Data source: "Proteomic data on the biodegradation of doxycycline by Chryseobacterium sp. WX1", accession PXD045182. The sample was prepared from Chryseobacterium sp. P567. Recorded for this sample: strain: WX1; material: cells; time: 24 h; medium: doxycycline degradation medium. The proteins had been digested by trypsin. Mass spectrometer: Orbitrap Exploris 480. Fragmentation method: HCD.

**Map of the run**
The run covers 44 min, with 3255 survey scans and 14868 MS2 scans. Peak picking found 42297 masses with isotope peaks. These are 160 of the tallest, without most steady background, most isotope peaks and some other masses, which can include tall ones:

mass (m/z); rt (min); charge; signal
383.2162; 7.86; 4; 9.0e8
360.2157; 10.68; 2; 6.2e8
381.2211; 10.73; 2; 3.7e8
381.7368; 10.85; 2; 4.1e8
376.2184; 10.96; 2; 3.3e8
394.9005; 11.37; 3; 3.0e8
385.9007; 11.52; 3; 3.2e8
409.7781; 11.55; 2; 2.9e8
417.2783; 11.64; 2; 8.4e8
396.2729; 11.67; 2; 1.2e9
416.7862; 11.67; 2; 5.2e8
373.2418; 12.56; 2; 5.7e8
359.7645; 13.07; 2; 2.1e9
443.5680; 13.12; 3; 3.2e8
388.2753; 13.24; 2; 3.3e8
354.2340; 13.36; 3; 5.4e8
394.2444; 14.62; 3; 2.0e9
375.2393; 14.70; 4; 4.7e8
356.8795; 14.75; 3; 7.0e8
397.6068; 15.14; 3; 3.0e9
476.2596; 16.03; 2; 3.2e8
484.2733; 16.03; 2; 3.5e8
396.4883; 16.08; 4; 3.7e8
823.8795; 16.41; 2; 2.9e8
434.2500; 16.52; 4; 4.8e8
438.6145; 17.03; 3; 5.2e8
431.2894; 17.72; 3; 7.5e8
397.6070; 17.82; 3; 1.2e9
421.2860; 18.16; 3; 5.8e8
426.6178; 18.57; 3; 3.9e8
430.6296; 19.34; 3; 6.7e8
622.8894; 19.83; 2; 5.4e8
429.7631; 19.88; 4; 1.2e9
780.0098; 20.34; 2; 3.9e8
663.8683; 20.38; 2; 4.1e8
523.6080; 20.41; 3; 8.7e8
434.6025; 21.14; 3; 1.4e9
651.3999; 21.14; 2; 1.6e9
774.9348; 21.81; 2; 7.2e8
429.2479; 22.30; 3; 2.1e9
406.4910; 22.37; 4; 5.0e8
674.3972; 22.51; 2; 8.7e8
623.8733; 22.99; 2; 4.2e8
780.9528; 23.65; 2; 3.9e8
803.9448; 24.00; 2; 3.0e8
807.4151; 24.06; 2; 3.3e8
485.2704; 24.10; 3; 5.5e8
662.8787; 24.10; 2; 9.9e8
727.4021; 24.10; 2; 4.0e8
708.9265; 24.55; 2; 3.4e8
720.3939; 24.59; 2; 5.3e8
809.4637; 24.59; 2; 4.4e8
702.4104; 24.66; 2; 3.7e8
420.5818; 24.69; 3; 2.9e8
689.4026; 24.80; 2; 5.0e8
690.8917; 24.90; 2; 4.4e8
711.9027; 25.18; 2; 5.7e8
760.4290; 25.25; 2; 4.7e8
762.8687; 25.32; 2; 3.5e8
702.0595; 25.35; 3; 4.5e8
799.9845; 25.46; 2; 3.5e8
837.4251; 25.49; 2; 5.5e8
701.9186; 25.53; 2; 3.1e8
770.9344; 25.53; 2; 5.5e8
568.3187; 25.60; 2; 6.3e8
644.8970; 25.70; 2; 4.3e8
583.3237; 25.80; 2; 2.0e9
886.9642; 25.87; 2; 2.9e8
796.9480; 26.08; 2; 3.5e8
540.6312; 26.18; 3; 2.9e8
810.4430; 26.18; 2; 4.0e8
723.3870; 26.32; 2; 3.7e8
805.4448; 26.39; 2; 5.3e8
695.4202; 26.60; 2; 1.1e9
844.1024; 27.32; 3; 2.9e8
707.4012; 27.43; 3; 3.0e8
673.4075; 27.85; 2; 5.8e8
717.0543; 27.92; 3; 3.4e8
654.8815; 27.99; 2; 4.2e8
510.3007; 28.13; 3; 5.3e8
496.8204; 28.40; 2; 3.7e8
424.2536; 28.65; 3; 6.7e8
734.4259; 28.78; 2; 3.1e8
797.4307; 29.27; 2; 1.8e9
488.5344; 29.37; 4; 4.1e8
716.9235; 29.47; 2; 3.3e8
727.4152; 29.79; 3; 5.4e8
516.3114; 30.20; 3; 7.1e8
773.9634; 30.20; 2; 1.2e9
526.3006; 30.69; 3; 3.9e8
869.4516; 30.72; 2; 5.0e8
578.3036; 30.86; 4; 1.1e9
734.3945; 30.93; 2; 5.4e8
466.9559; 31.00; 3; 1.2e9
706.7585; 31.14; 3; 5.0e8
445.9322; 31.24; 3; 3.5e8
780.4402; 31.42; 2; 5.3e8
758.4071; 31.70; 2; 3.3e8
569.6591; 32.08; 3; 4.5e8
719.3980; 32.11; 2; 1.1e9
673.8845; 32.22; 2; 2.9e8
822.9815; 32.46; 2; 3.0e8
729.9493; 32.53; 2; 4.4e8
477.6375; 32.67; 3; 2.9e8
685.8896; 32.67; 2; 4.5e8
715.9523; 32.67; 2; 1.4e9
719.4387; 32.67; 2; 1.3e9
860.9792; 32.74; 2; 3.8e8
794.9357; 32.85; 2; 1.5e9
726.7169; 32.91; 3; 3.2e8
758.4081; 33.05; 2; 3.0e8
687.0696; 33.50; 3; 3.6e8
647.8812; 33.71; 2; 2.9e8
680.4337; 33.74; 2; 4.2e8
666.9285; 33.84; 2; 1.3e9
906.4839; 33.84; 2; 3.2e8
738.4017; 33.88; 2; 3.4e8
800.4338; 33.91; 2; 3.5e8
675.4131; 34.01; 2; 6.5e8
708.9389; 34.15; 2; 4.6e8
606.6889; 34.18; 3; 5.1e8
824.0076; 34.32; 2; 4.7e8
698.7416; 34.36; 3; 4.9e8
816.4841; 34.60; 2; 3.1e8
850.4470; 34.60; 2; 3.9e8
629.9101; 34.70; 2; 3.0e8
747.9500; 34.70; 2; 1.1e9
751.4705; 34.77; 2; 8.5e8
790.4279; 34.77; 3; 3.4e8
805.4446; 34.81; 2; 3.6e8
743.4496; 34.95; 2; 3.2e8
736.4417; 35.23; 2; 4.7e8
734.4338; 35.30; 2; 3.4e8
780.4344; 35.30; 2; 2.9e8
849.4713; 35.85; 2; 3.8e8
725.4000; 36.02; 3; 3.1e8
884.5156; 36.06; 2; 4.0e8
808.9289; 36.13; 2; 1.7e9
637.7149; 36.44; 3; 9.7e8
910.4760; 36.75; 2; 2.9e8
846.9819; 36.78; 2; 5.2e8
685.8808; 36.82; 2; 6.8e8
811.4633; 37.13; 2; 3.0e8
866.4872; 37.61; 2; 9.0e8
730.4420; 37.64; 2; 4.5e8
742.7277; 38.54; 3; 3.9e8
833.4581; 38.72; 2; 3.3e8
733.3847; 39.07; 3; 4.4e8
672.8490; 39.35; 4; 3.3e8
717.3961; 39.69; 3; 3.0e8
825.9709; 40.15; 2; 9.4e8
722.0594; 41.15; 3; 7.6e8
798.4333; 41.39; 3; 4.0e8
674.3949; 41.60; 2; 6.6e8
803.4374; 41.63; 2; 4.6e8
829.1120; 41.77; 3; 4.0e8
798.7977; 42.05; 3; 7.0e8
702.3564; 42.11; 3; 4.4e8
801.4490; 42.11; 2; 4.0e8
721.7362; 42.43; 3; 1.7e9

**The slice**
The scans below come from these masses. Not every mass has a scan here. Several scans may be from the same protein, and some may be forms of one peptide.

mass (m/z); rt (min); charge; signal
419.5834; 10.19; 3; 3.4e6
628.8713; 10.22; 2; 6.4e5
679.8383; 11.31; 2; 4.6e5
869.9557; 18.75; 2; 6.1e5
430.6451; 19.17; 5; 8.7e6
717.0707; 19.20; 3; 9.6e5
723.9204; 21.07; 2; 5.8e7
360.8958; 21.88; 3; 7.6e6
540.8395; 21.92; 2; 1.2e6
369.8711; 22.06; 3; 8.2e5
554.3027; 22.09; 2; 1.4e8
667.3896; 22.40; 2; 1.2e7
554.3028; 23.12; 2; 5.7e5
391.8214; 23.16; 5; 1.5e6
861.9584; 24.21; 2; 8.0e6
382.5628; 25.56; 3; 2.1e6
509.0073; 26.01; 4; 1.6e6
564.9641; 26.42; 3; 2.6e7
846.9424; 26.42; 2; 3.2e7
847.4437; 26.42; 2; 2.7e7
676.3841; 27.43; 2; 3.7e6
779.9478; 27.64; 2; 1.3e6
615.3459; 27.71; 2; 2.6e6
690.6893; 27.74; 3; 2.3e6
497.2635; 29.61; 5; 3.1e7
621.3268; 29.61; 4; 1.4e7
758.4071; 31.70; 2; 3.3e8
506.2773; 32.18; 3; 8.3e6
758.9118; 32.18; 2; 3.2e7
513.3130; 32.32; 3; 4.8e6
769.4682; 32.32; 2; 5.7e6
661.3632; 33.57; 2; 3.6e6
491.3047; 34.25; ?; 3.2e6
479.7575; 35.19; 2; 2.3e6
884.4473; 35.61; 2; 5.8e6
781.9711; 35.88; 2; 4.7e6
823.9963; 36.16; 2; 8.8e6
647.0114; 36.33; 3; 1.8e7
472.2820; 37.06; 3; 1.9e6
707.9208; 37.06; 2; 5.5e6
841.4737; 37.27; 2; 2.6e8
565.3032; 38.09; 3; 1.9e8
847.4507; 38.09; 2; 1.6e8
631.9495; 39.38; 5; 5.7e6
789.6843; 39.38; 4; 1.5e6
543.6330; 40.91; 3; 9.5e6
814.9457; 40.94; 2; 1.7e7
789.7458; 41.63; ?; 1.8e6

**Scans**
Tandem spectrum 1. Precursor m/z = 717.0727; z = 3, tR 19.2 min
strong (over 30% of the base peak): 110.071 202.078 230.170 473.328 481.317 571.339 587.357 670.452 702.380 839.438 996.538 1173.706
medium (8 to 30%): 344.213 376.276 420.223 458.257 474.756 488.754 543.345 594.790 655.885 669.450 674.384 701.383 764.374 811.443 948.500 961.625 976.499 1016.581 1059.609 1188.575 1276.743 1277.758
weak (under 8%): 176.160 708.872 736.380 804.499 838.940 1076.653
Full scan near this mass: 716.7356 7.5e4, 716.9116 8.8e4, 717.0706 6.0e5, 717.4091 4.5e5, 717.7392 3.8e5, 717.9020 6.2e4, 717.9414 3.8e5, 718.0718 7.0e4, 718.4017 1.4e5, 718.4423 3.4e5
Top candidate: [+229.1629]-NNLMHHPDMK[+229.1629]PK[+229.1629] - 0.99
Fragment annotation: 376.276 -> y1+; 473.328 -> y2+; 961.625 -> y4+; 481.317 -> y4++; 1076.653 -> y5+; 1173.706 -> y6+; 587.357 -> y6++; 655.885 -> y7++; 344.213 -> b1+; 458.257 -> b2+; 571.339 -> b3+; 702.380 -> b4+; 839.438 -> b5+; 420.223 -> b5++; 976.499 -> b6+; 488.754 -> b6++; 1188.575 -> b8+; 594.790 -> b8++; 838.940 -> b10++; 543.345 -> a3+; 674.384 -> a4+; 811.443 -> a5+; 948.500 -> a6+; 701.383 -> int PDMK[+229.1629]; 110.071 -> Imm-H; 230.170 -> intact tag

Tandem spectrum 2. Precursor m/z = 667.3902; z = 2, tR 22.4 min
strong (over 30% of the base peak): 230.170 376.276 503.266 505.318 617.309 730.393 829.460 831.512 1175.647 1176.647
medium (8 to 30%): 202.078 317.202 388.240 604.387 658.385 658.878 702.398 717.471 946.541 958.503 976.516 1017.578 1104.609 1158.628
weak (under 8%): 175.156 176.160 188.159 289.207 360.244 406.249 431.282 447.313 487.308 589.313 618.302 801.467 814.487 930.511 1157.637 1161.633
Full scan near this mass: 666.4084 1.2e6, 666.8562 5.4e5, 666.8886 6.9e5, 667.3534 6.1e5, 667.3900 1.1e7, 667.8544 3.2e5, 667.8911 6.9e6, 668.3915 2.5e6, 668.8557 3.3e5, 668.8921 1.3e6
Top candidate: [+229.1629]-SADNLVEK[+229.1629] - 0.99
Fragment annotation: 376.276 -> y1+; 505.318 -> y2+; 604.387 -> y3+; 717.471 -> y4+; 831.512 -> y5+; 946.541 -> y6+; 1017.578 -> y7+; 317.202 -> b1+; 388.240 -> b2+; 503.266 -> b3+; 617.309 -> b4+; 730.393 -> b5+; 829.460 -> b6+; 958.503 -> b7+; 487.308 -> y2-H2O+; 814.487 -> y5-NH3+; 289.207 -> a1+; 360.244 -> a2+; 589.313 -> a4+; 702.398 -> a5+; 801.467 -> a6+; 930.511 -> a7+; 658.385 -> precursor-H2O++; 658.878 -> precursor-NH3++; 230.170 -> intact tag

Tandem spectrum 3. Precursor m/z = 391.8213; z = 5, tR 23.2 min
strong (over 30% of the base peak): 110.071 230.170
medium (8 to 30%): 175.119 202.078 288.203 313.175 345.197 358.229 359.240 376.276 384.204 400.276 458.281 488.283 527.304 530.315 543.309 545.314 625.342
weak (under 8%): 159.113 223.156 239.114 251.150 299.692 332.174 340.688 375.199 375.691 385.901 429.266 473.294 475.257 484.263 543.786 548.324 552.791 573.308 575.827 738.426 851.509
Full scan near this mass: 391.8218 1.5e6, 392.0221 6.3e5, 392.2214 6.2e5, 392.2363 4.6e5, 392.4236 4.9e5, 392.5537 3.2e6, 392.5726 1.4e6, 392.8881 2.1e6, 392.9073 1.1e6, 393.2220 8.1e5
Top candidate: [+229.1629]-QANHSVTHLLHEALR - 0.99
Fragment annotation: 175.119 -> y1+; 288.203 -> y2+; 359.240 -> y3+; 488.283 -> y4+; 625.342 -> y5+; 313.175 -> y5++; 738.426 -> y6+; 851.509 -> y7+; 545.314 -> y9++; 358.229 -> b1+; 429.266 -> b2+; 543.309 -> b3+; 340.688 -> b4++; 384.204 -> b5++; 484.263 -> b7++; 552.791 -> b8++; 332.174 -> b4-NH3++; 375.199 -> b5-H2O++; 375.691 -> b5-NH3++; 475.257 -> b7-H2O++; 543.786 -> b8-H2O++; 223.156 -> int HL-CO; 239.114 -> int TH; 251.150 -> int HL; 110.071 -> Imm-H; 230.170 -> intact tag

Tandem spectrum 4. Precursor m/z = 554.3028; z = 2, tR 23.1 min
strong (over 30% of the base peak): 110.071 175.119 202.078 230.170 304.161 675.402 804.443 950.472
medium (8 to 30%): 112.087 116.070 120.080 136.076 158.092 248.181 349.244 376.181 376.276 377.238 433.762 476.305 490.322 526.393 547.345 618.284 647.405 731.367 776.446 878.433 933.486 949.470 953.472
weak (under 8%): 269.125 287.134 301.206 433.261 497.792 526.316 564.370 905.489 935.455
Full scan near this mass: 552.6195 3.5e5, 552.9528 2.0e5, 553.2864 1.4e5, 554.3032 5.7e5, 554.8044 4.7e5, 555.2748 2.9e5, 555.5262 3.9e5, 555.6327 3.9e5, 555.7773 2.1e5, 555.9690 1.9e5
Top candidate: [+229.1629]-FLGQEER - 0.98
Fragment annotation: 175.119 -> y1+; 304.161 -> y2+; 618.284 -> y5+; 731.367 -> y6+; 377.238 -> b1+; 490.322 -> b2+; 547.345 -> b3+; 675.402 -> b4+; 804.443 -> b5+; 933.486 -> b6+; 158.092 -> y1-NH3+; 287.134 -> y2-NH3+; 349.244 -> a1+; 647.405 -> a4+; 776.446 -> a5+; 905.489 -> a6+; 112.087 -> Imm-R-NH3; 120.080 -> Imm-F; 230.170 -> intact tag

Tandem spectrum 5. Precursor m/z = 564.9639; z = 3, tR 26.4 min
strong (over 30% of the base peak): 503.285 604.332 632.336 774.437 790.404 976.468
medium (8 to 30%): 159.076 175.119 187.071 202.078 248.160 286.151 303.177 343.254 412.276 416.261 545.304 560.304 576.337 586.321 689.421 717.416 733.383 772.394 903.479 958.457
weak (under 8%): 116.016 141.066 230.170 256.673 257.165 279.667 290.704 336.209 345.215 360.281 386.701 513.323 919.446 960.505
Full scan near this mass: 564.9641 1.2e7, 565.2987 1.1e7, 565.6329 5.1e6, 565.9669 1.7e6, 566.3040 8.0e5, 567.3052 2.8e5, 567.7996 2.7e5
Top candidate: [+229.1629]-LC[+57.0215]TIGEGTSEIQR - 0.99
Fragment annotation: 175.119 -> y1+; 303.177 -> y2+; 416.261 -> y3+; 545.304 -> y4+; 632.336 -> y5+; 733.383 -> y6+; 790.404 -> y7+; 919.446 -> y8+; 976.468 -> y9+; 343.254 -> b1+; 503.285 -> b2+; 604.332 -> b3+; 717.416 -> b4+; 774.437 -> b5+; 903.479 -> b6+; 960.505 -> b7+; 286.151 -> y2-NH3+; 772.394 -> y7-H2O+; 386.701 -> y7-H2O++; 958.457 -> y9-H2O+; 586.321 -> b3-H2O+; 576.337 -> a3+; 689.421 -> a4+; 141.066 -> int GT-H2O; 159.076 -> int GT; 187.071 -> int GE; 230.170 -> intact tag

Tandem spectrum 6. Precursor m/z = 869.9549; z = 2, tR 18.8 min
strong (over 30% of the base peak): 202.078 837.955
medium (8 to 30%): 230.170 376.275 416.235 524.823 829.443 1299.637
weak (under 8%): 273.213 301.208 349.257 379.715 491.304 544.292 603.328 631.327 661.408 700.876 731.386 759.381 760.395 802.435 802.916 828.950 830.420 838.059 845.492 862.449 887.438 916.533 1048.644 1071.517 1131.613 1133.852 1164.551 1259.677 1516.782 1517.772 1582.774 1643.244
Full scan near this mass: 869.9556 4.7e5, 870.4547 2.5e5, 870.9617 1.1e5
Top candidate: [+229.1629]-ADQSQAGTM[+15.9949]LDK[+229.1629] - 0.99
Fragment annotation: 376.275 -> y1+; 491.304 -> y2+; 301.208 -> b1+; 416.235 -> b2+; 544.292 -> b3+; 631.327 -> b4+; 759.381 -> b5+; 830.420 -> b6+; 887.438 -> b7+; 845.492 -> y6-CH4SO+; 916.533 -> y7-CH4SO+; 1131.613 -> y9-CH4SO+; 1259.677 -> y10-CH4SO+; 1299.637 -> b11-CH4SO+; 273.213 -> a1+; 603.328 -> a4+; 731.386 -> a5+; 837.955 -> precursor-CH4SO++; 230.170 -> intact tag

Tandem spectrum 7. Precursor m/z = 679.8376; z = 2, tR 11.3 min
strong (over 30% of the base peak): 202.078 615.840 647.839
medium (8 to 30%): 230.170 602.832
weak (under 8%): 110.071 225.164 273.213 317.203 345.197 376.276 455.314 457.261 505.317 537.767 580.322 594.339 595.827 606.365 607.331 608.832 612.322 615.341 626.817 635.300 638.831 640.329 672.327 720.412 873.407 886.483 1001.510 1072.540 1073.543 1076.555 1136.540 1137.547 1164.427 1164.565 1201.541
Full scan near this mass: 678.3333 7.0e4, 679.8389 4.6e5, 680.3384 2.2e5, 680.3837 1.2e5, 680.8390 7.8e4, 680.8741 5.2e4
Top candidate: [+229.1629]-DM[+15.9949]M[+15.9949]NTEK[+229.1629] - 0.85
Fragment annotation: 376.276 -> y1+; 505.317 -> y2+; 606.365 -> y3+; 720.412 -> y4+; 345.197 -> b1+; 317.203 -> a1+; 647.839 -> precursor-CH4SO++; 230.170 -> intact tag

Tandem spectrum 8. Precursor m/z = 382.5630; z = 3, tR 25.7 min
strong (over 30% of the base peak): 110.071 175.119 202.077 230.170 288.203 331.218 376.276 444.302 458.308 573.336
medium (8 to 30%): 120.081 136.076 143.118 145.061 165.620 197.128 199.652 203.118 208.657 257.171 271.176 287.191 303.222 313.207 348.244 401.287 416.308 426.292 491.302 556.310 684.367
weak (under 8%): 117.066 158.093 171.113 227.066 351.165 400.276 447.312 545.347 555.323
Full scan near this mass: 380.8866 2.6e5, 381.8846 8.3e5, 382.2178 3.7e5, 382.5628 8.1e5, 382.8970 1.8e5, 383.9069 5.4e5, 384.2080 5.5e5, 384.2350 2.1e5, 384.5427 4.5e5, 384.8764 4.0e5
Top candidate: [+229.1629]-TIEN[+0.9840]GLIR - 0.99
Fragment annotation: 175.119 -> y1+; 288.203 -> y2+; 401.287 -> y3+; 458.308 -> y4+; 331.218 -> b1+; 444.302 -> b2+; 158.093 -> y1-NH3+; 271.176 -> y2-NH3+; 556.310 -> y5-NH3+; 684.367 -> y6-H2O+; 426.292 -> b2-H2O+; 303.222 -> a1+; 416.308 -> a2+; 545.347 -> a3+; 573.336 -> precursor++; 143.118 -> int GL-CO; 171.113 -> int GL; 230.170 -> intact tag

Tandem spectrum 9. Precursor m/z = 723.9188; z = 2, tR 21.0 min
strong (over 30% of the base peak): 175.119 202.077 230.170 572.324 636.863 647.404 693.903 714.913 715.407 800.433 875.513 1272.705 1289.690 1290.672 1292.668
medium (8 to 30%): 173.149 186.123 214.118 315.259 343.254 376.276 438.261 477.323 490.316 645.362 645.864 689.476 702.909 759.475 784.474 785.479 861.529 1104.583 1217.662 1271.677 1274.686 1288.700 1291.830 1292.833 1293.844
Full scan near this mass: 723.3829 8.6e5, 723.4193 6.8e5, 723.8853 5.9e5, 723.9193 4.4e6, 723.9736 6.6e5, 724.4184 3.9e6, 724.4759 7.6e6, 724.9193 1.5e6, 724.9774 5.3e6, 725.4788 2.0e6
Top candidate: [+229.1629]-LNDIDK[+229.1629]DR - 0.90
Fragment annotation: 175.119 -> y1+; 647.404 -> y3+; 875.513 -> y5+; 438.261 -> y5++; 1104.583 -> y7+; 343.254 -> b1+; 572.324 -> b3+; 800.433 -> b5+; 636.863 -> b7++; 315.259 -> a1+; 714.913 -> precursor-H2O++; 715.407 -> precursor-NH3++; 230.170 -> intact tag

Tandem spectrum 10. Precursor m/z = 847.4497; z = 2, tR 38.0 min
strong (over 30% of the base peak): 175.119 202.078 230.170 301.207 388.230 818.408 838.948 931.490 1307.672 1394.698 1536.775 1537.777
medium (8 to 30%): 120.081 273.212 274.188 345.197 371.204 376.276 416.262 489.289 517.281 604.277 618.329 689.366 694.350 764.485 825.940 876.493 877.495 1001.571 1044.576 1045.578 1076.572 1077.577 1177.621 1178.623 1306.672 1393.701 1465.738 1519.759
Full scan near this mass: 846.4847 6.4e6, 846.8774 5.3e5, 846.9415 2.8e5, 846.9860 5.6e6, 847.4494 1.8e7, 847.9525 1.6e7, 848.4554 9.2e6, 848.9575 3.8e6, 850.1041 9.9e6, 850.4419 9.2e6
Top candidate: [+229.1629]-ASETAELIFDNVR - 0.99
Fragment annotation: 175.119 -> y1+; 274.188 -> y2+; 388.230 -> y3+; 876.493 -> y7+; 1076.572 -> y9+; 1177.621 -> y10+; 1393.701 -> y12+; 301.207 -> b1+; 517.281 -> b3+; 618.329 -> b4+; 689.366 -> b5+; 818.408 -> b6+; 931.490 -> b7+; 1044.576 -> b8+; 1306.672 -> b10+; 371.204 -> y3-NH3+; 273.212 -> a1+; 489.289 -> a3+; 120.081 -> Imm-F; 230.170 -> intact tag; 877.495 -> y7+ iso1; 1045.578 -> b8+ iso1; 1077.577 -> y9+ iso1

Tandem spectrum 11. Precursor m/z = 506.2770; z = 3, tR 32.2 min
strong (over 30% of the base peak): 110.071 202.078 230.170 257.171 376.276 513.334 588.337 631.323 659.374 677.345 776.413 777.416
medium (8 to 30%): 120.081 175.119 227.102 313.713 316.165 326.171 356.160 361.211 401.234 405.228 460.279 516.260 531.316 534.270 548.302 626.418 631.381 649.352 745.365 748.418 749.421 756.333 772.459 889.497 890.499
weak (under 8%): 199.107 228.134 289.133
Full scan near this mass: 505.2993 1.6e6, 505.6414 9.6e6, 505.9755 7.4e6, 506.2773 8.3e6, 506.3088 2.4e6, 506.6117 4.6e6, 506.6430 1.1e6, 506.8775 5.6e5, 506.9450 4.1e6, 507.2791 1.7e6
Top candidate: [+229.1629]-MVAGALNPEVMR - 0.99
Fragment annotation: 175.119 -> y1+; 405.228 -> y3+; 534.270 -> y4+; 631.323 -> y5+; 316.165 -> y5++; 745.365 -> y6+; 361.211 -> b1+; 460.279 -> b2+; 531.316 -> b3+; 588.337 -> b4+; 659.374 -> b5+; 772.459 -> b6+; 289.133 -> y2-NH3+; 516.260 -> y4-H2O+; 631.381 -> a5+; 199.107 -> int PE-CO; 227.102 -> int PE; 228.134 -> int LN; 326.171 -> int PEV; 230.170 -> intact tag

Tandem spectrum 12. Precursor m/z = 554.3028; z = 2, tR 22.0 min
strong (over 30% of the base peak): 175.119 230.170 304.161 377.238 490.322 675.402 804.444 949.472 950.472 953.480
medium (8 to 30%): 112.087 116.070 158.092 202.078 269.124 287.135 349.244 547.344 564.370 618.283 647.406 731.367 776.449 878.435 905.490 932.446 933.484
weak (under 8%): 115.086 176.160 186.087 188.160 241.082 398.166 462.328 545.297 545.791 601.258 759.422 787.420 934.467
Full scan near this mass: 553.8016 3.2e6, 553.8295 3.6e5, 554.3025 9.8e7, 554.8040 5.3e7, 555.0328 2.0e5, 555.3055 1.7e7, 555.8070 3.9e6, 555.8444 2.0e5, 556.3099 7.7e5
Same precursor as scan 4. Recurring here: that scan's b3+, b4+, b5+, b6+, y1+, y2+, y5+ and y6+.
Top candidate: [+229.1629]-FLGQEER - 0.99
Fragment annotation: 175.119 -> y1+; 304.161 -> y2+; 618.283 -> y5+; 731.367 -> y6+; 377.238 -> b1+; 490.322 -> b2+; 547.344 -> b3+; 675.402 -> b4+; 804.444 -> b5+; 933.484 -> b6+; 158.092 -> y1-NH3+; 287.135 -> y2-NH3+; 601.258 -> y5-NH3+; 787.420 -> b5-NH3+; 349.244 -> a1+; 462.328 -> a2+; 647.406 -> a4+; 776.449 -> a5+; 905.490 -> a6+; 545.297 -> precursor-H2O++; 545.791 -> precursor-NH3++; 186.087 -> int GQ; 112.087 -> Imm-R-NH3; 230.170 -> intact tag

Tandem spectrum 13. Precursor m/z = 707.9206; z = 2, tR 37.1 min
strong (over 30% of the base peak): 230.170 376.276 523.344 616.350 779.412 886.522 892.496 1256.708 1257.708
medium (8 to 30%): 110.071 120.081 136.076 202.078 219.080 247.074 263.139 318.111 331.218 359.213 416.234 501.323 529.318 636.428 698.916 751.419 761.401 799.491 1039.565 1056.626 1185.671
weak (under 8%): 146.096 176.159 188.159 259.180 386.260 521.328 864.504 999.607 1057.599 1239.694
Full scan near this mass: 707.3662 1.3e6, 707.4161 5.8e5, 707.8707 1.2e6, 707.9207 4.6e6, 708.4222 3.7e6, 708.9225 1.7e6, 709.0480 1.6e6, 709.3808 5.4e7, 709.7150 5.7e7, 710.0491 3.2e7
Top candidate: [+229.1629]-EGISYIFK[+229.1629] - 0.99
Fragment annotation: 376.276 -> y1+; 523.344 -> y2+; 636.428 -> y3+; 799.491 -> y4+; 886.522 -> y5+; 999.607 -> y6+; 1056.626 -> y7+; 359.213 -> b1+; 416.234 -> b2+; 529.318 -> b3+; 616.350 -> b4+; 779.412 -> b5+; 892.496 -> b6+; 1039.565 -> b7+; 761.401 -> b5-H2O+; 331.218 -> a1+; 501.323 -> a3+; 751.419 -> a5+; 864.504 -> a6+; 698.916 -> precursor-H2O++; 120.081 -> Imm-F; 136.076 -> Imm-Y; 230.170 -> intact tag

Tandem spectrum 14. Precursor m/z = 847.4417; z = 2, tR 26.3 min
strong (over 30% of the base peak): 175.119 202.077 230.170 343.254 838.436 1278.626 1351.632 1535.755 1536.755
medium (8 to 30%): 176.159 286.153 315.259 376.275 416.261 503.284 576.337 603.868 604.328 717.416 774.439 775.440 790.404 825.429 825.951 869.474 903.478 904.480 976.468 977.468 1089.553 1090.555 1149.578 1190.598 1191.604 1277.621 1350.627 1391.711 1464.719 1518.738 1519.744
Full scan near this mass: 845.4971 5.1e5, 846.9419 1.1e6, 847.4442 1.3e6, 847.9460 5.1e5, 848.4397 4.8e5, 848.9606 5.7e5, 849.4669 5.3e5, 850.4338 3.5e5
Top candidate: [+229.1629]-LC[+57.0215]TIGEGTSEIQR picked at isotope +1 - 0.99
Fragment annotation: 175.119 -> y1+; 416.261 -> y3+; 790.404 -> y7+; 976.468 -> y9+; 1089.553 -> y10+; 1190.598 -> y11+; 1350.627 -> y12+; 343.254 -> b1+; 503.284 -> b2+; 604.328 -> b3+; 717.416 -> b4+; 774.439 -> b5+; 903.478 -> b6+; 1277.621 -> b10+; 286.153 -> y2-NH3+; 315.259 -> a1+; 576.337 -> a3+; 838.436 -> precursor-NH3++; 230.170 -> intact tag; 775.440 -> b5+ iso1; 904.480 -> b6+ iso1; 977.468 -> y9+ iso1; 1090.555 -> y10+ iso1; 1191.604 -> y11+ iso1; 1278.626 -> b10+ iso1; 1351.632 -> y12+ iso1

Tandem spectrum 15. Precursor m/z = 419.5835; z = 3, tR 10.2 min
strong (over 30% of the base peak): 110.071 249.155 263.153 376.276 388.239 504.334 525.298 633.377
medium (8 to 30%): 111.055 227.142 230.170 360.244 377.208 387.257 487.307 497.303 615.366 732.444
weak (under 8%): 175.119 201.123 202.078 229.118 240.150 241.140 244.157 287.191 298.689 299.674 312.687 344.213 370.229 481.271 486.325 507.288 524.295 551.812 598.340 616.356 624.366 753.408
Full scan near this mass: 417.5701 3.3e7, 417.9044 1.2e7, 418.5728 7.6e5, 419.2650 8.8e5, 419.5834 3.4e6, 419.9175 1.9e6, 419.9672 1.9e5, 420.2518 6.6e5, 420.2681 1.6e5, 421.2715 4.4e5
Top candidate: [+229.1629]-GTHVEQK[+229.1629] - 0.99
Fragment annotation: 376.276 -> y1+; 504.334 -> y2+; 633.377 -> y3+; 732.444 -> y4+; 287.191 -> b1+; 388.239 -> b2+; 525.298 -> b3+; 263.153 -> b3++; 624.366 -> b4+; 312.687 -> b4++; 753.408 -> b5+; 377.208 -> b5++; 486.325 -> y2-H2O+; 487.307 -> y2-NH3+; 244.157 -> y2-NH3++; 615.366 -> y3-H2O+; 616.356 -> y3-NH3+; 370.229 -> b2-H2O+; 507.288 -> b3-H2O+; 360.244 -> a2+; 497.303 -> a3+; 201.123 -> int VE-CO; 229.118 -> int VE; 110.071 -> Imm-H; 230.170 -> intact tag

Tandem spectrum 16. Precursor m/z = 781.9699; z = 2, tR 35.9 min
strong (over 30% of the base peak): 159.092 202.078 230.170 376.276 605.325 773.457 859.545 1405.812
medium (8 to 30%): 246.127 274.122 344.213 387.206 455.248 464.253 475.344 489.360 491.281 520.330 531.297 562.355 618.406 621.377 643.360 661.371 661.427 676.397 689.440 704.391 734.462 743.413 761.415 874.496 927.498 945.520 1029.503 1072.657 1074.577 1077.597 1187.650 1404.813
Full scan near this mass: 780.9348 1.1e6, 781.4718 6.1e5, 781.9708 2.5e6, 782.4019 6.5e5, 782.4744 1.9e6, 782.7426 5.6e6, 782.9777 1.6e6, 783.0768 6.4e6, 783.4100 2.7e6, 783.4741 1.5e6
Top candidate: [+229.1629]-NFNVGIAEIK[+229.1629] - 0.99
Fragment annotation: 376.276 -> y1+; 489.360 -> y2+; 618.406 -> y3+; 689.440 -> y4+; 859.545 -> y6+; 1072.657 -> y8+; 344.213 -> b1+; 491.281 -> b2+; 605.325 -> b3+; 704.391 -> b4+; 761.415 -> b5+; 874.496 -> b6+; 1074.577 -> b8+; 676.397 -> a4+; 773.457 -> precursor-NH3++; 230.170 -> intact tag

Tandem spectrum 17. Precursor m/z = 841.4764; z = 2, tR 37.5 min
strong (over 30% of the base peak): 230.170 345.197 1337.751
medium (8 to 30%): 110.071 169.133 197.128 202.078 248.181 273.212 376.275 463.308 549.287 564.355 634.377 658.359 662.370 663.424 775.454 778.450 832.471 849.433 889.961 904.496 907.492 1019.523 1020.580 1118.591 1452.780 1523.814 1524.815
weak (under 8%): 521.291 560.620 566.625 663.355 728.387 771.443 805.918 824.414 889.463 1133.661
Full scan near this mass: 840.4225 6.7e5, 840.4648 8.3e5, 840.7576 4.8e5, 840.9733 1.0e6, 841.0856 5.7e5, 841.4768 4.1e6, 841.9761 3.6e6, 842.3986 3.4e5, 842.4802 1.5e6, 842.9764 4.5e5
Top candidate: [+229.1629]-N[+0.9840]GFIIEDVTSK[+229.1629] - 0.99
Fragment annotation: 376.275 -> y1+; 463.308 -> y2+; 564.355 -> y3+; 663.424 -> y4+; 778.450 -> y5+; 907.492 -> y6+; 1020.580 -> y7+; 1133.661 -> y8+; 1337.751 -> y10+; 345.197 -> b1+; 549.287 -> b3+; 662.370 -> b4+; 775.454 -> b5+; 904.496 -> b6+; 1019.523 -> b7+; 1118.591 -> b8+; 521.291 -> a3+; 634.377 -> a4+; 832.471 -> precursor-H2O++; 230.170 -> intact tag

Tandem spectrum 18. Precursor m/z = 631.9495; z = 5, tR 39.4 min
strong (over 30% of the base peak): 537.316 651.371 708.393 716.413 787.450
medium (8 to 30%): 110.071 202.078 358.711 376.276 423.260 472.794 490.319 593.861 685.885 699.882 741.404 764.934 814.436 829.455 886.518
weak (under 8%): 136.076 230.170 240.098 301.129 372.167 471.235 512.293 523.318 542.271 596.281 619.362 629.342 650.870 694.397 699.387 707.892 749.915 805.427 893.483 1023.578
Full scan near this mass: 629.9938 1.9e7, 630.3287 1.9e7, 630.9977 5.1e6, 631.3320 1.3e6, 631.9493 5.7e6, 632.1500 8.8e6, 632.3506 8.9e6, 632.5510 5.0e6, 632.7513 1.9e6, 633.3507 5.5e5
Top candidate: [+229.1629]-K[+229.1629]EEVEIDNIEQLAYHVAPENK[+229.1629] - 0.99
Fragment annotation: 376.276 -> y1+; 490.319 -> y2+; 619.362 -> y3+; 716.413 -> y4+; 358.711 -> y4++; 787.450 -> y5+; 886.518 -> y6+; 1023.578 -> y7+; 512.293 -> y7++; 629.342 -> y9++; 685.885 -> y10++; 749.915 -> y11++; 814.436 -> y12++; 423.260 -> b3++; 472.794 -> b4++; 537.316 -> b5++; 593.861 -> b6++; 651.371 -> b7++; 708.393 -> b8++; 764.934 -> b9++; 829.455 -> b10++; 893.483 -> b11++; 699.387 -> y4-NH3+; 741.404 -> y11-NH3++; 805.427 -> y12-H2O++; 699.882 -> b8-NH3++; 301.129 -> int YH; 372.167 -> int AYH; 471.235 -> int AYHV; 110.071 -> Imm-H; 136.076 -> Imm-Y; 230.170 -> intact tag

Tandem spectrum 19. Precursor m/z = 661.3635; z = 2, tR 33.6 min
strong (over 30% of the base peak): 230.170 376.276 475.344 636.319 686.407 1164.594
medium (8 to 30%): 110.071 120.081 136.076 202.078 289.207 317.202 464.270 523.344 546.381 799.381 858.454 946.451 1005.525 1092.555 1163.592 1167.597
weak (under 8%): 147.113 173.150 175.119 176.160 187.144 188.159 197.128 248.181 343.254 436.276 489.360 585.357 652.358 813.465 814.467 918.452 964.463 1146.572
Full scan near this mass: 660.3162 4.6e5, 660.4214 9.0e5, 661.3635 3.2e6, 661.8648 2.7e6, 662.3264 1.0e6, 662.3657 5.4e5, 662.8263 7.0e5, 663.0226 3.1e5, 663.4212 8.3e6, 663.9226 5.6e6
Top candidate: [+229.1629]-SFGDYFK[+229.1629] - 0.98
Fragment annotation: 376.276 -> y1+; 523.344 -> y2+; 686.407 -> y3+; 858.454 -> y5+; 1005.525 -> y6+; 317.202 -> b1+; 464.270 -> b2+; 636.319 -> b4+; 799.381 -> b5+; 946.451 -> b6+; 289.207 -> a1+; 436.276 -> a2+; 918.452 -> a6+; 652.358 -> precursor-H2O++; 120.081 -> Imm-F; 136.076 -> Imm-Y; 230.170 -> intact tag

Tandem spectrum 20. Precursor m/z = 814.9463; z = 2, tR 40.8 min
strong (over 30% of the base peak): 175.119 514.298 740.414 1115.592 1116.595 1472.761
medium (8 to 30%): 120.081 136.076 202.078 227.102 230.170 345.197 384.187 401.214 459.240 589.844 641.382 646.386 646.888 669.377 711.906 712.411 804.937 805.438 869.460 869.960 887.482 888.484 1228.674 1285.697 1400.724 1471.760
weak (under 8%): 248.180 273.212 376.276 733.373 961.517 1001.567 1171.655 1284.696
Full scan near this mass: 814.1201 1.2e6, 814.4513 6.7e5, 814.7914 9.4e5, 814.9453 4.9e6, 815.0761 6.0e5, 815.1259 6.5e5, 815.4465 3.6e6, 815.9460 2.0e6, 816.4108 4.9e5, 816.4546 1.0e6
Top candidate: [+229.1629]-DGGPIAFLDIPER - 0.99
Fragment annotation: 175.119 -> y1+; 401.214 -> y3+; 514.298 -> y4+; 1284.696 -> y12+; 345.197 -> b1+; 459.240 -> b3+; 669.377 -> b5+; 740.414 -> b6+; 887.482 -> b7+; 1115.592 -> b9+; 1228.674 -> b10+; 384.187 -> y3-NH3+; 641.382 -> a5+; 227.102 -> int PE; 120.081 -> Imm-F; 230.170 -> intact tag; 888.484 -> b7+ iso1

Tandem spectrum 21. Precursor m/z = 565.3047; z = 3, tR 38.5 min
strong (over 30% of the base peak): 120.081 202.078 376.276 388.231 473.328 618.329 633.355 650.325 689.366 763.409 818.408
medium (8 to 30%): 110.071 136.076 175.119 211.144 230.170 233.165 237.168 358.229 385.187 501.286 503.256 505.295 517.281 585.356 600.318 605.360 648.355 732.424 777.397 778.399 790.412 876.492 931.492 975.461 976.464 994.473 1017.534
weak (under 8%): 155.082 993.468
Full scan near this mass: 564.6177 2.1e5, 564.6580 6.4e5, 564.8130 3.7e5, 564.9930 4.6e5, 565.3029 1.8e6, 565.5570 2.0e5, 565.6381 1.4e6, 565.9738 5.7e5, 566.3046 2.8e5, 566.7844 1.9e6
Same neutral mass as scan 10, at another charge. The peaks in common include scan 10's b3+, b4+, b5+, b6+, b7+, y1+, y3+ and y7+.
Top candidate: [+229.1629]-ASETAELIFDNVR - 0.99
Fragment annotation: 175.119 -> y1+; 388.231 -> y3+; 503.256 -> y4+; 650.325 -> y5+; 763.409 -> y6+; 876.492 -> y7+; 517.281 -> b3+; 618.329 -> b4+; 689.366 -> b5+; 818.408 -> b6+; 931.492 -> b7+; 600.318 -> b4-H2O+; 790.412 -> a6+; 120.081 -> Imm-F; 230.170 -> intact tag

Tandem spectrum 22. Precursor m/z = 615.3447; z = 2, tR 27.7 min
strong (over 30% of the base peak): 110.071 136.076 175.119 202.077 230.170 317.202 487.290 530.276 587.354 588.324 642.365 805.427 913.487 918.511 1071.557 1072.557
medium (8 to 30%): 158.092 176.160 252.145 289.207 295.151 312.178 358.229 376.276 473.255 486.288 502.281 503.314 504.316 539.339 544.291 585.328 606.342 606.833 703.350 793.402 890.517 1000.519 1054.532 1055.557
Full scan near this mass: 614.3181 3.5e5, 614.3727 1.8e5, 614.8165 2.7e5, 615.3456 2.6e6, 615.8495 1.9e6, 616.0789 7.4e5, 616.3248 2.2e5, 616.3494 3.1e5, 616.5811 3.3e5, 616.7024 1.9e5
Top candidate: [+229.1629]-SPLDYIHR - 0.99
Fragment annotation: 175.119 -> y1+; 312.178 -> y2+; 588.324 -> y4+; 703.350 -> y5+; 913.487 -> y7+; 317.202 -> b1+; 642.365 -> b4+; 805.427 -> b5+; 918.511 -> b6+; 158.092 -> y1-NH3+; 295.151 -> y2-NH3+; 289.207 -> a1+; 890.517 -> a6+; 606.342 -> precursor-H2O++; 606.833 -> precursor-NH3++; 110.071 -> Imm-H; 136.076 -> Imm-Y; 230.170 -> intact tag

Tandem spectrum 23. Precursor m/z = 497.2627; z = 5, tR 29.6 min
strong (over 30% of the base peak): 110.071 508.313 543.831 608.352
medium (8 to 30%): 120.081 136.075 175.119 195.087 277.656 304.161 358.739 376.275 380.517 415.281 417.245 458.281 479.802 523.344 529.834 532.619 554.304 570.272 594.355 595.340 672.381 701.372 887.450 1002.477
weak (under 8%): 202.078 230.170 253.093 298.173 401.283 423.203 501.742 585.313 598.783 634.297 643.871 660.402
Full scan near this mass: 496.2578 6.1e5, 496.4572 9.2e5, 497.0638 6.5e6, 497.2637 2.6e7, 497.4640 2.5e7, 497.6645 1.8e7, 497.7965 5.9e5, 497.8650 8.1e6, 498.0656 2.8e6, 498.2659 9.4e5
Top candidate: [+229.1629]-EK[+229.1629]LEGAEAGHDWFHIER - 0.99
Fragment annotation: 175.119 -> y1+; 304.161 -> y2+; 417.245 -> y3+; 554.304 -> y4+; 277.656 -> y4++; 701.372 -> y5+; 887.450 -> y6+; 1002.477 -> y7+; 501.742 -> y7++; 570.272 -> y8++; 380.517 -> y8+++; 598.783 -> y9++; 634.297 -> y10++; 423.203 -> y10+++; 358.739 -> b2++; 415.281 -> b3++; 479.802 -> b4++; 508.313 -> b5++; 543.831 -> b6++; 608.352 -> b7++; 643.871 -> b8++; 672.381 -> b9++; 532.619 -> b11+++; 195.087 -> int GH; 253.093 -> int HD; 110.071 -> Imm-H; 120.081 -> Imm-F; 230.170 -> intact tag

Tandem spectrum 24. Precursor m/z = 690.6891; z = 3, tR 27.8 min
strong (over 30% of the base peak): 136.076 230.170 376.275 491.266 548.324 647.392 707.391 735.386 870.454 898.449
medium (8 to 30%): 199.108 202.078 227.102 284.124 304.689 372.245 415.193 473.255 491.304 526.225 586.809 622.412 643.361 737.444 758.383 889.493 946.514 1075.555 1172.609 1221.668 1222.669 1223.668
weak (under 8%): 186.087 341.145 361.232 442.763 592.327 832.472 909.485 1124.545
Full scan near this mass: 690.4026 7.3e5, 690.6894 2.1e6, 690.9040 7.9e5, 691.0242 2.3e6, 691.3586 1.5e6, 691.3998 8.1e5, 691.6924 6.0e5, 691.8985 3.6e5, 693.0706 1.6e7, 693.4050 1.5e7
Top candidate: [+229.1629]-SSSPFYPEGGGQVGDK[+229.1629] - 0.99
Fragment annotation: 376.275 -> y1+; 491.304 -> y2+; 548.324 -> y3+; 647.392 -> y4+; 832.472 -> y6+; 889.493 -> y7+; 946.514 -> y8+; 1075.555 -> y9+; 1172.609 -> y10+; 586.809 -> y10++; 491.266 -> b3+; 735.386 -> b5+; 898.449 -> b6+; 1124.545 -> b8+; 473.255 -> b3-H2O+; 707.391 -> a5+; 870.454 -> a6+; 186.087 -> int GQ; 199.108 -> int PE-CO; 227.102 -> int PE; 284.124 -> int PEG; 341.145 -> int PEGG; 526.225 -> int PEGGGQ; 136.076 -> Imm-Y; 230.170 -> intact tag

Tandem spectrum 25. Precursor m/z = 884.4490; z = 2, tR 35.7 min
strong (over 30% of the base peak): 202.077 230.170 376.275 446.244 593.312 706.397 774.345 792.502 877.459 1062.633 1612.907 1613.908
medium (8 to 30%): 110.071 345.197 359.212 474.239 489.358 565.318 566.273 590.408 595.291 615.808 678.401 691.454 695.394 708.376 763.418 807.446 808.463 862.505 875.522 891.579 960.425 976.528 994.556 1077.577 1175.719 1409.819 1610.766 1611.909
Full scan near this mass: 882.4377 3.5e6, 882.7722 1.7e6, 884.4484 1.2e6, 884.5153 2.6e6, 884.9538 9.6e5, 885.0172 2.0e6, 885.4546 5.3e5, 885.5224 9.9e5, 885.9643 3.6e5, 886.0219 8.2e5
Top candidate: [+229.1629]-DEANDWLSTMK[+229.1629] - 0.99
Fragment annotation: 376.275 -> y1+; 695.394 -> y4+; 994.556 -> y6+; 345.197 -> b1+; 474.239 -> b2+; 774.345 -> b5+; 960.425 -> b6+; 446.244 -> a2+; 230.170 -> intact tag

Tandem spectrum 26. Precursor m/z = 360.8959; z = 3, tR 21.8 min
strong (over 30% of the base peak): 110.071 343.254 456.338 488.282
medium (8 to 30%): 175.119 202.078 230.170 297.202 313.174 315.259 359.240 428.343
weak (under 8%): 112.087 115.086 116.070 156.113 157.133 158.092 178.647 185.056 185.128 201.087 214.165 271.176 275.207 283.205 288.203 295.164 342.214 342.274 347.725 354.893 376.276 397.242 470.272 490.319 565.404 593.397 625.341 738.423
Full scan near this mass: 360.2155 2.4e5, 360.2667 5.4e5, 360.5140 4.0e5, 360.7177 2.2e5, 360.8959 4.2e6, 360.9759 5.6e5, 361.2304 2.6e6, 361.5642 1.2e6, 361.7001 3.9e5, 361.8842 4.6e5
Relative to scan 3, this peptide measures about 874.40 Da lighter. The peaks in common include that scan's y1+, y2+, y3+, y4+, y5+, y5++ and y6+.
Top candidate: [+229.1629]-LLHEALR - 0.99
Fragment annotation: 175.119 -> y1+; 288.203 -> y2+; 359.240 -> y3+; 488.282 -> y4+; 625.341 -> y5+; 313.174 -> y5++; 738.423 -> y6+; 343.254 -> b1+; 456.338 -> b2+; 593.397 -> b3+; 297.202 -> b3++; 397.242 -> b5++; 158.092 -> y1-NH3+; 271.176 -> y2-NH3+; 342.214 -> y3-NH3+; 470.272 -> y4-H2O+; 315.259 -> a1+; 428.343 -> a2+; 565.404 -> a3+; 354.893 -> precursor-H2O+++; 157.133 -> int AL-CO; 185.128 -> int AL; 201.087 -> int EA; 110.071 -> Imm-H; 112.087 -> Imm-R-NH3; 230.170 -> intact tag

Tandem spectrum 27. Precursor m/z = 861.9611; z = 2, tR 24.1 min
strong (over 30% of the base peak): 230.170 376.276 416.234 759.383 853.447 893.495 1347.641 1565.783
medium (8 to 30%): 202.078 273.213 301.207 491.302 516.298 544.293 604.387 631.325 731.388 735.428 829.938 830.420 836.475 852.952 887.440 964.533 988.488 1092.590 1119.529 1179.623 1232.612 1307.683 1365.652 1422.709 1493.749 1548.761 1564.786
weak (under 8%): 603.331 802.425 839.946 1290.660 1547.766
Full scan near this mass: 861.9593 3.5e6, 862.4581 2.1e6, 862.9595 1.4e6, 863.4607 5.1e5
Compared with scan 6, this peptide measures about 15.99 Da lighter. Shared peaks include that scan's b2+, b3+, b4+, b5+, b6+, b7+, y1+ and y2+.
Top candidate: [+229.1629]-ADQSQAGTMLDK[+229.1629] - 0.99
Fragment annotation: 376.276 -> y1+; 491.302 -> y2+; 604.387 -> y3+; 735.428 -> y4+; 836.475 -> y5+; 893.495 -> y6+; 964.533 -> y7+; 1092.590 -> y8+; 1179.623 -> y9+; 1307.683 -> y10+; 1422.709 -> y11+; 301.207 -> b1+; 416.234 -> b2+; 544.293 -> b3+; 631.325 -> b4+; 759.383 -> b5+; 830.420 -> b6+; 887.440 -> b7+; 988.488 -> b8+; 1119.529 -> b9+; 1232.612 -> b10+; 1347.641 -> b11+; 1290.660 -> y10-NH3+; 273.213 -> a1+; 516.298 -> a3+; 603.331 -> a4+; 731.388 -> a5+; 802.425 -> a6+; 852.952 -> precursor-H2O++; 853.447 -> precursor-NH3++; 230.170 -> intact tag

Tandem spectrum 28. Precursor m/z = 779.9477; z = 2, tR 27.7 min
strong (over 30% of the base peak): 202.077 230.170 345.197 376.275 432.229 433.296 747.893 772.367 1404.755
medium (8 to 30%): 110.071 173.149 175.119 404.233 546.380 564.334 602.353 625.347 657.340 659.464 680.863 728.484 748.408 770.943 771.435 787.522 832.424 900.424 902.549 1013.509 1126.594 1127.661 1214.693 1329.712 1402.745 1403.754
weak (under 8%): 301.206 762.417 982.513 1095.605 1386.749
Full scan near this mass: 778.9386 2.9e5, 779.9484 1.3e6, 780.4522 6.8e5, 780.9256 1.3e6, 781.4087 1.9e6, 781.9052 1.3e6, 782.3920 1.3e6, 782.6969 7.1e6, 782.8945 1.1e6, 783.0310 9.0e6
Top candidate: [+229.1629]-DSPGADQLIGK[+229.1629] - 0.99
Fragment annotation: 376.275 -> y1+; 433.296 -> y2+; 546.380 -> y3+; 659.464 -> y4+; 787.522 -> y5+; 902.549 -> y6+; 1127.661 -> y9+; 564.334 -> y9++; 1214.693 -> y10+; 345.197 -> b1+; 432.229 -> b2+; 657.340 -> b5+; 772.367 -> b6+; 900.424 -> b7+; 1013.509 -> b8+; 1126.594 -> b9+; 404.233 -> a2+; 770.943 -> precursor-H2O++; 771.435 -> precursor-NH3++; 230.170 -> intact tag

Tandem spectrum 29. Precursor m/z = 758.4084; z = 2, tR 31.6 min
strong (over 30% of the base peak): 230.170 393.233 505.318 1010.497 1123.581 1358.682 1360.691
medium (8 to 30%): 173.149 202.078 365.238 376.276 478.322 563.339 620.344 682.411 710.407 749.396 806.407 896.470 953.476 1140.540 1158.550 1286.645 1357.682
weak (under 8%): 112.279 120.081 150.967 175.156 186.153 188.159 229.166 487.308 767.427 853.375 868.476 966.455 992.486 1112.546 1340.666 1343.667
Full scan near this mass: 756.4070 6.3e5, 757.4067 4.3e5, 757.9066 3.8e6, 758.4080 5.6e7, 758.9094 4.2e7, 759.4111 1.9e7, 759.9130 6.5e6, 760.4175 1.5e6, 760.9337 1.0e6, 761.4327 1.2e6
Top candidate: unidentified

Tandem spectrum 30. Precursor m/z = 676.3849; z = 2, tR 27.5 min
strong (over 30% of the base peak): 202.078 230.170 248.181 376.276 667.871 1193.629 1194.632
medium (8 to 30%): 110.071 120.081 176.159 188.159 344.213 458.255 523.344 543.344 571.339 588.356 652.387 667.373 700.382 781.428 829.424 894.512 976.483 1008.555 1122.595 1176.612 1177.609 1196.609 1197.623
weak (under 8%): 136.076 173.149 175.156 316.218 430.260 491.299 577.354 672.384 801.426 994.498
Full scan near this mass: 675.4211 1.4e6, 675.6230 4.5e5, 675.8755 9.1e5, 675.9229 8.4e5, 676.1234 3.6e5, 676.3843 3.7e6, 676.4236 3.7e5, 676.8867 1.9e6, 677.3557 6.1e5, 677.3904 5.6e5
Top candidate: [+229.1629]-NNLEEFK[+229.1629] - 0.95
Fragment annotation: 376.276 -> y1+; 523.344 -> y2+; 652.387 -> y3+; 781.428 -> y4+; 894.512 -> y5+; 1008.555 -> y6+; 344.213 -> b1+; 458.255 -> b2+; 571.339 -> b3+; 700.382 -> b4+; 829.424 -> b5+; 316.218 -> a1+; 430.260 -> a2+; 543.344 -> a3+; 672.384 -> a4+; 801.426 -> a5+; 667.373 -> precursor-H2O++; 667.871 -> precursor-NH3++; 120.081 -> Imm-F; 230.170 -> intact tag

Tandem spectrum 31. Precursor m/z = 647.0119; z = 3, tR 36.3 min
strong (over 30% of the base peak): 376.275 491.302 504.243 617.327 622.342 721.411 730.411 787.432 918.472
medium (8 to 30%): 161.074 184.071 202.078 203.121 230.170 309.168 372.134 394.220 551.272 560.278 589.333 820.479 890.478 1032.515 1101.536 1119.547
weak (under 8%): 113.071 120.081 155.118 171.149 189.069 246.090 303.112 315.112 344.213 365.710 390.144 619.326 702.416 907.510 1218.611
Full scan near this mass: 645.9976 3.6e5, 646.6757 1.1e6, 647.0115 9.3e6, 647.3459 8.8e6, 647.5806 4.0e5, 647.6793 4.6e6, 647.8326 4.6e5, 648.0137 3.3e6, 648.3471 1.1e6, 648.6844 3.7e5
Top candidate: [+229.1629]-NC[+57.0215]LIGMNSVVMDK[+229.1629] - 0.99
Fragment annotation: 376.275 -> y1+; 491.302 -> y2+; 622.342 -> y3+; 721.411 -> y4+; 820.479 -> y5+; 907.510 -> y6+; 344.213 -> b1+; 504.243 -> b2+; 617.327 -> b3+; 730.411 -> b4+; 787.432 -> b5+; 918.472 -> b6+; 1032.515 -> b7+; 1119.547 -> b8+; 1218.611 -> b9+; 890.478 -> y6-NH3+; 1101.536 -> b8-H2O+; 589.333 -> a3+; 702.416 -> a4+; 161.074 -> int GM-CO; 189.069 -> int GM; 246.090 -> int MN; 303.112 -> int GMN; 390.144 -> int GMNS; 230.170 -> intact tag

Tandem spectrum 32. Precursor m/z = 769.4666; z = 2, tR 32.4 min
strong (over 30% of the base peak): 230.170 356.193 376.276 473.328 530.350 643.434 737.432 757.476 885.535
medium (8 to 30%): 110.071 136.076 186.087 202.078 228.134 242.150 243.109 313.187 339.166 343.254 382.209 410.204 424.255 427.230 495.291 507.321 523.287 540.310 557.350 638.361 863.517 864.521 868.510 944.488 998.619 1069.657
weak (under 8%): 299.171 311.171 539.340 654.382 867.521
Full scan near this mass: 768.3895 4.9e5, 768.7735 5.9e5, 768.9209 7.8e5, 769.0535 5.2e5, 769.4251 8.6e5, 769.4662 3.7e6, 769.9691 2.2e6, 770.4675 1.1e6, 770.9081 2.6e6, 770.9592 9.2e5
Top candidate: INAGLAIQNLGPK[+229.1629] - 0.99
Fragment annotation: 376.276 -> y1+; 473.328 -> y2+; 530.350 -> y3+; 643.434 -> y4+; 757.476 -> y5+; 885.535 -> y6+; 998.619 -> y7+; 1069.657 -> y8+; 228.134 -> b2+; 299.171 -> b3+; 356.193 -> b4+; 540.310 -> b6+; 868.510 -> y6-NH3+; 339.166 -> b4-NH3+; 523.287 -> b6-NH3+; 186.087 -> int NA; 242.150 -> int IQ; 243.109 -> int QN; 313.187 -> int AIQ; 382.209 -> int NLGP; 427.230 -> int AIQN; 230.170 -> intact tag

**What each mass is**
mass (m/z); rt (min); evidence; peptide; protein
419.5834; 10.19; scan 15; [+229.1629]-GTHVEQK[+229.1629]; alaS
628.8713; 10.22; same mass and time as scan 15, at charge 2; [+229.1629]-GTHVEQK[+229.1629]; alaS
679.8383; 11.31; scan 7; [+229.1629]-DM[+15.9949]M[+15.9949]NTEK[+229.1629]; HD domain-containing protein (A0A411DJS5)
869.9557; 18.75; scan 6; [+229.1629]-ADQSQAGTM[+15.9949]LDK[+229.1629]; DNA translocase FtsK (A0A411DTH7)
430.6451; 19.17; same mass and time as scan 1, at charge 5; [+229.1629]-NNLMHHPDMK[+229.1629]PK[+229.1629]; HD domain-containing protein (A0A411DJS5)
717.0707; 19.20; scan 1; [+229.1629]-NNLMHHPDMK[+229.1629]PK[+229.1629]; HD domain-containing protein (A0A411DJS5)
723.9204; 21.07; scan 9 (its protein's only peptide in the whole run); [+229.1629]-LNDIDK[+229.1629]DR; DUF4136 domain-containing protein (A0A1Z3W945) (rests on one peptide)
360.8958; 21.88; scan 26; [+229.1629]-LLHEALR; alaS
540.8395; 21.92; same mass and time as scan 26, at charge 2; [+229.1629]-LLHEALR; alaS
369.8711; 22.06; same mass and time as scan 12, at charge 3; [+229.1629]-FLGQEER; porV
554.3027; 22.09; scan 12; [+229.1629]-FLGQEER; porV
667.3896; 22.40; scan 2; [+229.1629]-SADNLVEK[+229.1629]; DEAD/DEAH box helicase (A0A411DMS4)
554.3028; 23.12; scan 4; [+229.1629]-FLGQEER; porV
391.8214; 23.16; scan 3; [+229.1629]-QANHSVTHLLHEALR; alaS
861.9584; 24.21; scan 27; [+229.1629]-ADQSQAGTMLDK[+229.1629]; DNA translocase FtsK (A0A411DTH7)
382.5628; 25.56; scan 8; [+229.1629]-TIEN[+0.9840]GLIR; alaS
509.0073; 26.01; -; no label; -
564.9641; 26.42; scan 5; [+229.1629]-LC[+57.0215]TIGEGTSEIQR; Cyclohexane-1-carbonyl-CoA dehydrogenase (A0A0N0ZWH3)
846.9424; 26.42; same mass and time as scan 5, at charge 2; [+229.1629]-LC[+57.0215]TIGEGTSEIQR; Cyclohexane-1-carbonyl-CoA dehydrogenase (A0A0N0ZWH3)
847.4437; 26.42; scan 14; [+229.1629]-LC[+57.0215]TIGEGTSEIQR picked at isotope +1; Cyclohexane-1-carbonyl-CoA dehydrogenase (A0A0N0ZWH3)
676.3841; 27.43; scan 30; [+229.1629]-NNLEEFK[+229.1629]; DEAD/DEAH box helicase (A0A411DMS4)
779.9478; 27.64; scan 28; [+229.1629]-DSPGADQLIGK[+229.1629]; DNA translocase FtsK (A0A411DTH7)
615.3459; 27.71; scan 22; [+229.1629]-SPLDYIHR; DEAD/DEAH box helicase (A0A411DMS4)
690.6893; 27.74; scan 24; [+229.1629]-SSSPFYPEGGGQVGDK[+229.1629]; a variant or close relative of alaS
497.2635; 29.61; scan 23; [+229.1629]-EK[+229.1629]LEGAEAGHDWFHIER; HD domain-containing protein (A0A411DJS5)
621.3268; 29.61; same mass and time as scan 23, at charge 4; [+229.1629]-EK[+229.1629]LEGAEAGHDWFHIER; HD domain-containing protein (A0A411DJS5)
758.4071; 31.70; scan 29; no label; -
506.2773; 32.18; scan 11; [+229.1629]-MVAGALNPEVMR; NAD(P)H-dependent oxidoreductase (A0A411DLQ3)
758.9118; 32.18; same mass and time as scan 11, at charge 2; [+229.1629]-MVAGALNPEVMR; NAD(P)H-dependent oxidoreductase (A0A411DLQ3)
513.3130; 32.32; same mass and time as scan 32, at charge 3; INAGLAIQNLGPK[+229.1629]; porV
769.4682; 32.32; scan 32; INAGLAIQNLGPK[+229.1629]; porV
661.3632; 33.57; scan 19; [+229.1629]-SFGDYFK[+229.1629]; alaS
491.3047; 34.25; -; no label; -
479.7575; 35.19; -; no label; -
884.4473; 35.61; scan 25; [+229.1629]-DEANDWLSTMK[+229.1629]; NAD(P)H-dependent oxidoreductase (A0A411DLQ3)
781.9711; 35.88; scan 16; [+229.1629]-NFNVGIAEIK[+229.1629]; DNA translocase FtsK (A0A411DTH7)
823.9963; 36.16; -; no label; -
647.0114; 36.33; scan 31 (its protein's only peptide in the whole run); [+229.1629]-NC[+57.0215]LIGMNSVVMDK[+229.1629]; Transferase hexapeptide repeat family protein (A0A1Z3W7U0) (rests on one peptide)
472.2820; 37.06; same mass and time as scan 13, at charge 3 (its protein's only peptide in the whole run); [+229.1629]-EGISYIFK[+229.1629]; MFS transporter (A0A411DU90) (rests on one peptide)
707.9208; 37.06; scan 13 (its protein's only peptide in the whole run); [+229.1629]-EGISYIFK[+229.1629]; MFS transporter (A0A411DU90) (rests on one peptide)
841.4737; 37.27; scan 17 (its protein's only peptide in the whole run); [+229.1629]-N[+0.9840]GFIIEDVTSK[+229.1629]; Uncharacterized protein (A0A411DPF7) (rests on one peptide)
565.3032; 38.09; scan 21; [+229.1629]-ASETAELIFDNVR; Cyclohexane-1-carbonyl-CoA dehydrogenase (A0A0N0ZWH3)
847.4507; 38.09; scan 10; [+229.1629]-ASETAELIFDNVR; Cyclohexane-1-carbonyl-CoA dehydrogenase (A0A0N0ZWH3)
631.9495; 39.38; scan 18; [+229.1629]-K[+229.1629]EEVEIDNIEQLAYHVAPENK[+229.1629]; DEAD/DEAH box helicase (A0A411DMS4)
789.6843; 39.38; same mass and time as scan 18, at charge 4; [+229.1629]-K[+229.1629]EEVEIDNIEQLAYHVAPENK[+229.1629]; DEAD/DEAH box helicase (A0A411DMS4)
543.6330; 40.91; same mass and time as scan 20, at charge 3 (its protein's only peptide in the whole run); [+229.1629]-DGGPIAFLDIPER; DUF3037 domain-containing protein (A0A411DQ47) (rests on one peptide)
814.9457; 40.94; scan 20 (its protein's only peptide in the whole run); [+229.1629]-DGGPIAFLDIPER; DUF3037 domain-containing protein (A0A411DQ47) (rests on one peptide)
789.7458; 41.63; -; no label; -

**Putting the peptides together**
- Scans 1, 7 and 23: 3 peptides of HD domain-containing protein (EU348_05200, A0A411DJS5, Chryseobacterium indologenes). These scans cover residues 14-30, 143-154 and 182-188 of its 214 residues.
- Scans 2, 18, 22 and 30: 4 peptides of DEAD/DEAH box helicase (EU348_10825, A0A411DMS4, Chryseobacterium indologenes). These scans cover residues 211-231, 256-263, 285-291 and 324-331 of its 380 residues.
- Scans 3, 8, 15, 19, 24 and 26: 6 peptides of Alanine--tRNA ligase (alaS, A0AAJ1VKA2, Chryseobacterium gambrini) or of its close relatives.
- Scans 4, 12 and 32: 2 peptides of Type IX secretion system outer membrane channel protein PorV (porV, A0A411DIV8, Chryseobacterium indologenes). These scans cover residues 103-109 and 211-223 of its 387 residues.
- Scans 5, 10, 14 and 21: 2 peptides of Cyclohexane-1-carbonyl-CoA dehydrogenase (AOB46_12260, A0A0N0ZWH3, Chryseobacterium indologenes). These scans cover residues 206-218 and 358-370 of its 379 residues.
- Scans 6, 16, 27 and 28: 3 peptides of DNA translocase FtsK (EU348_22085, A0A411DTH7, Chryseobacterium indologenes). These scans cover residues 50-61, 404-413 and 712-722 of its 859 residues.
- Scans 11 and 25: 2 peptides of NAD(P)H-dependent oxidoreductase (EU348_08940, A0A411DLQ3, Chryseobacterium indologenes). These scans cover residues 60-71 and 187-197 of its 210 residues.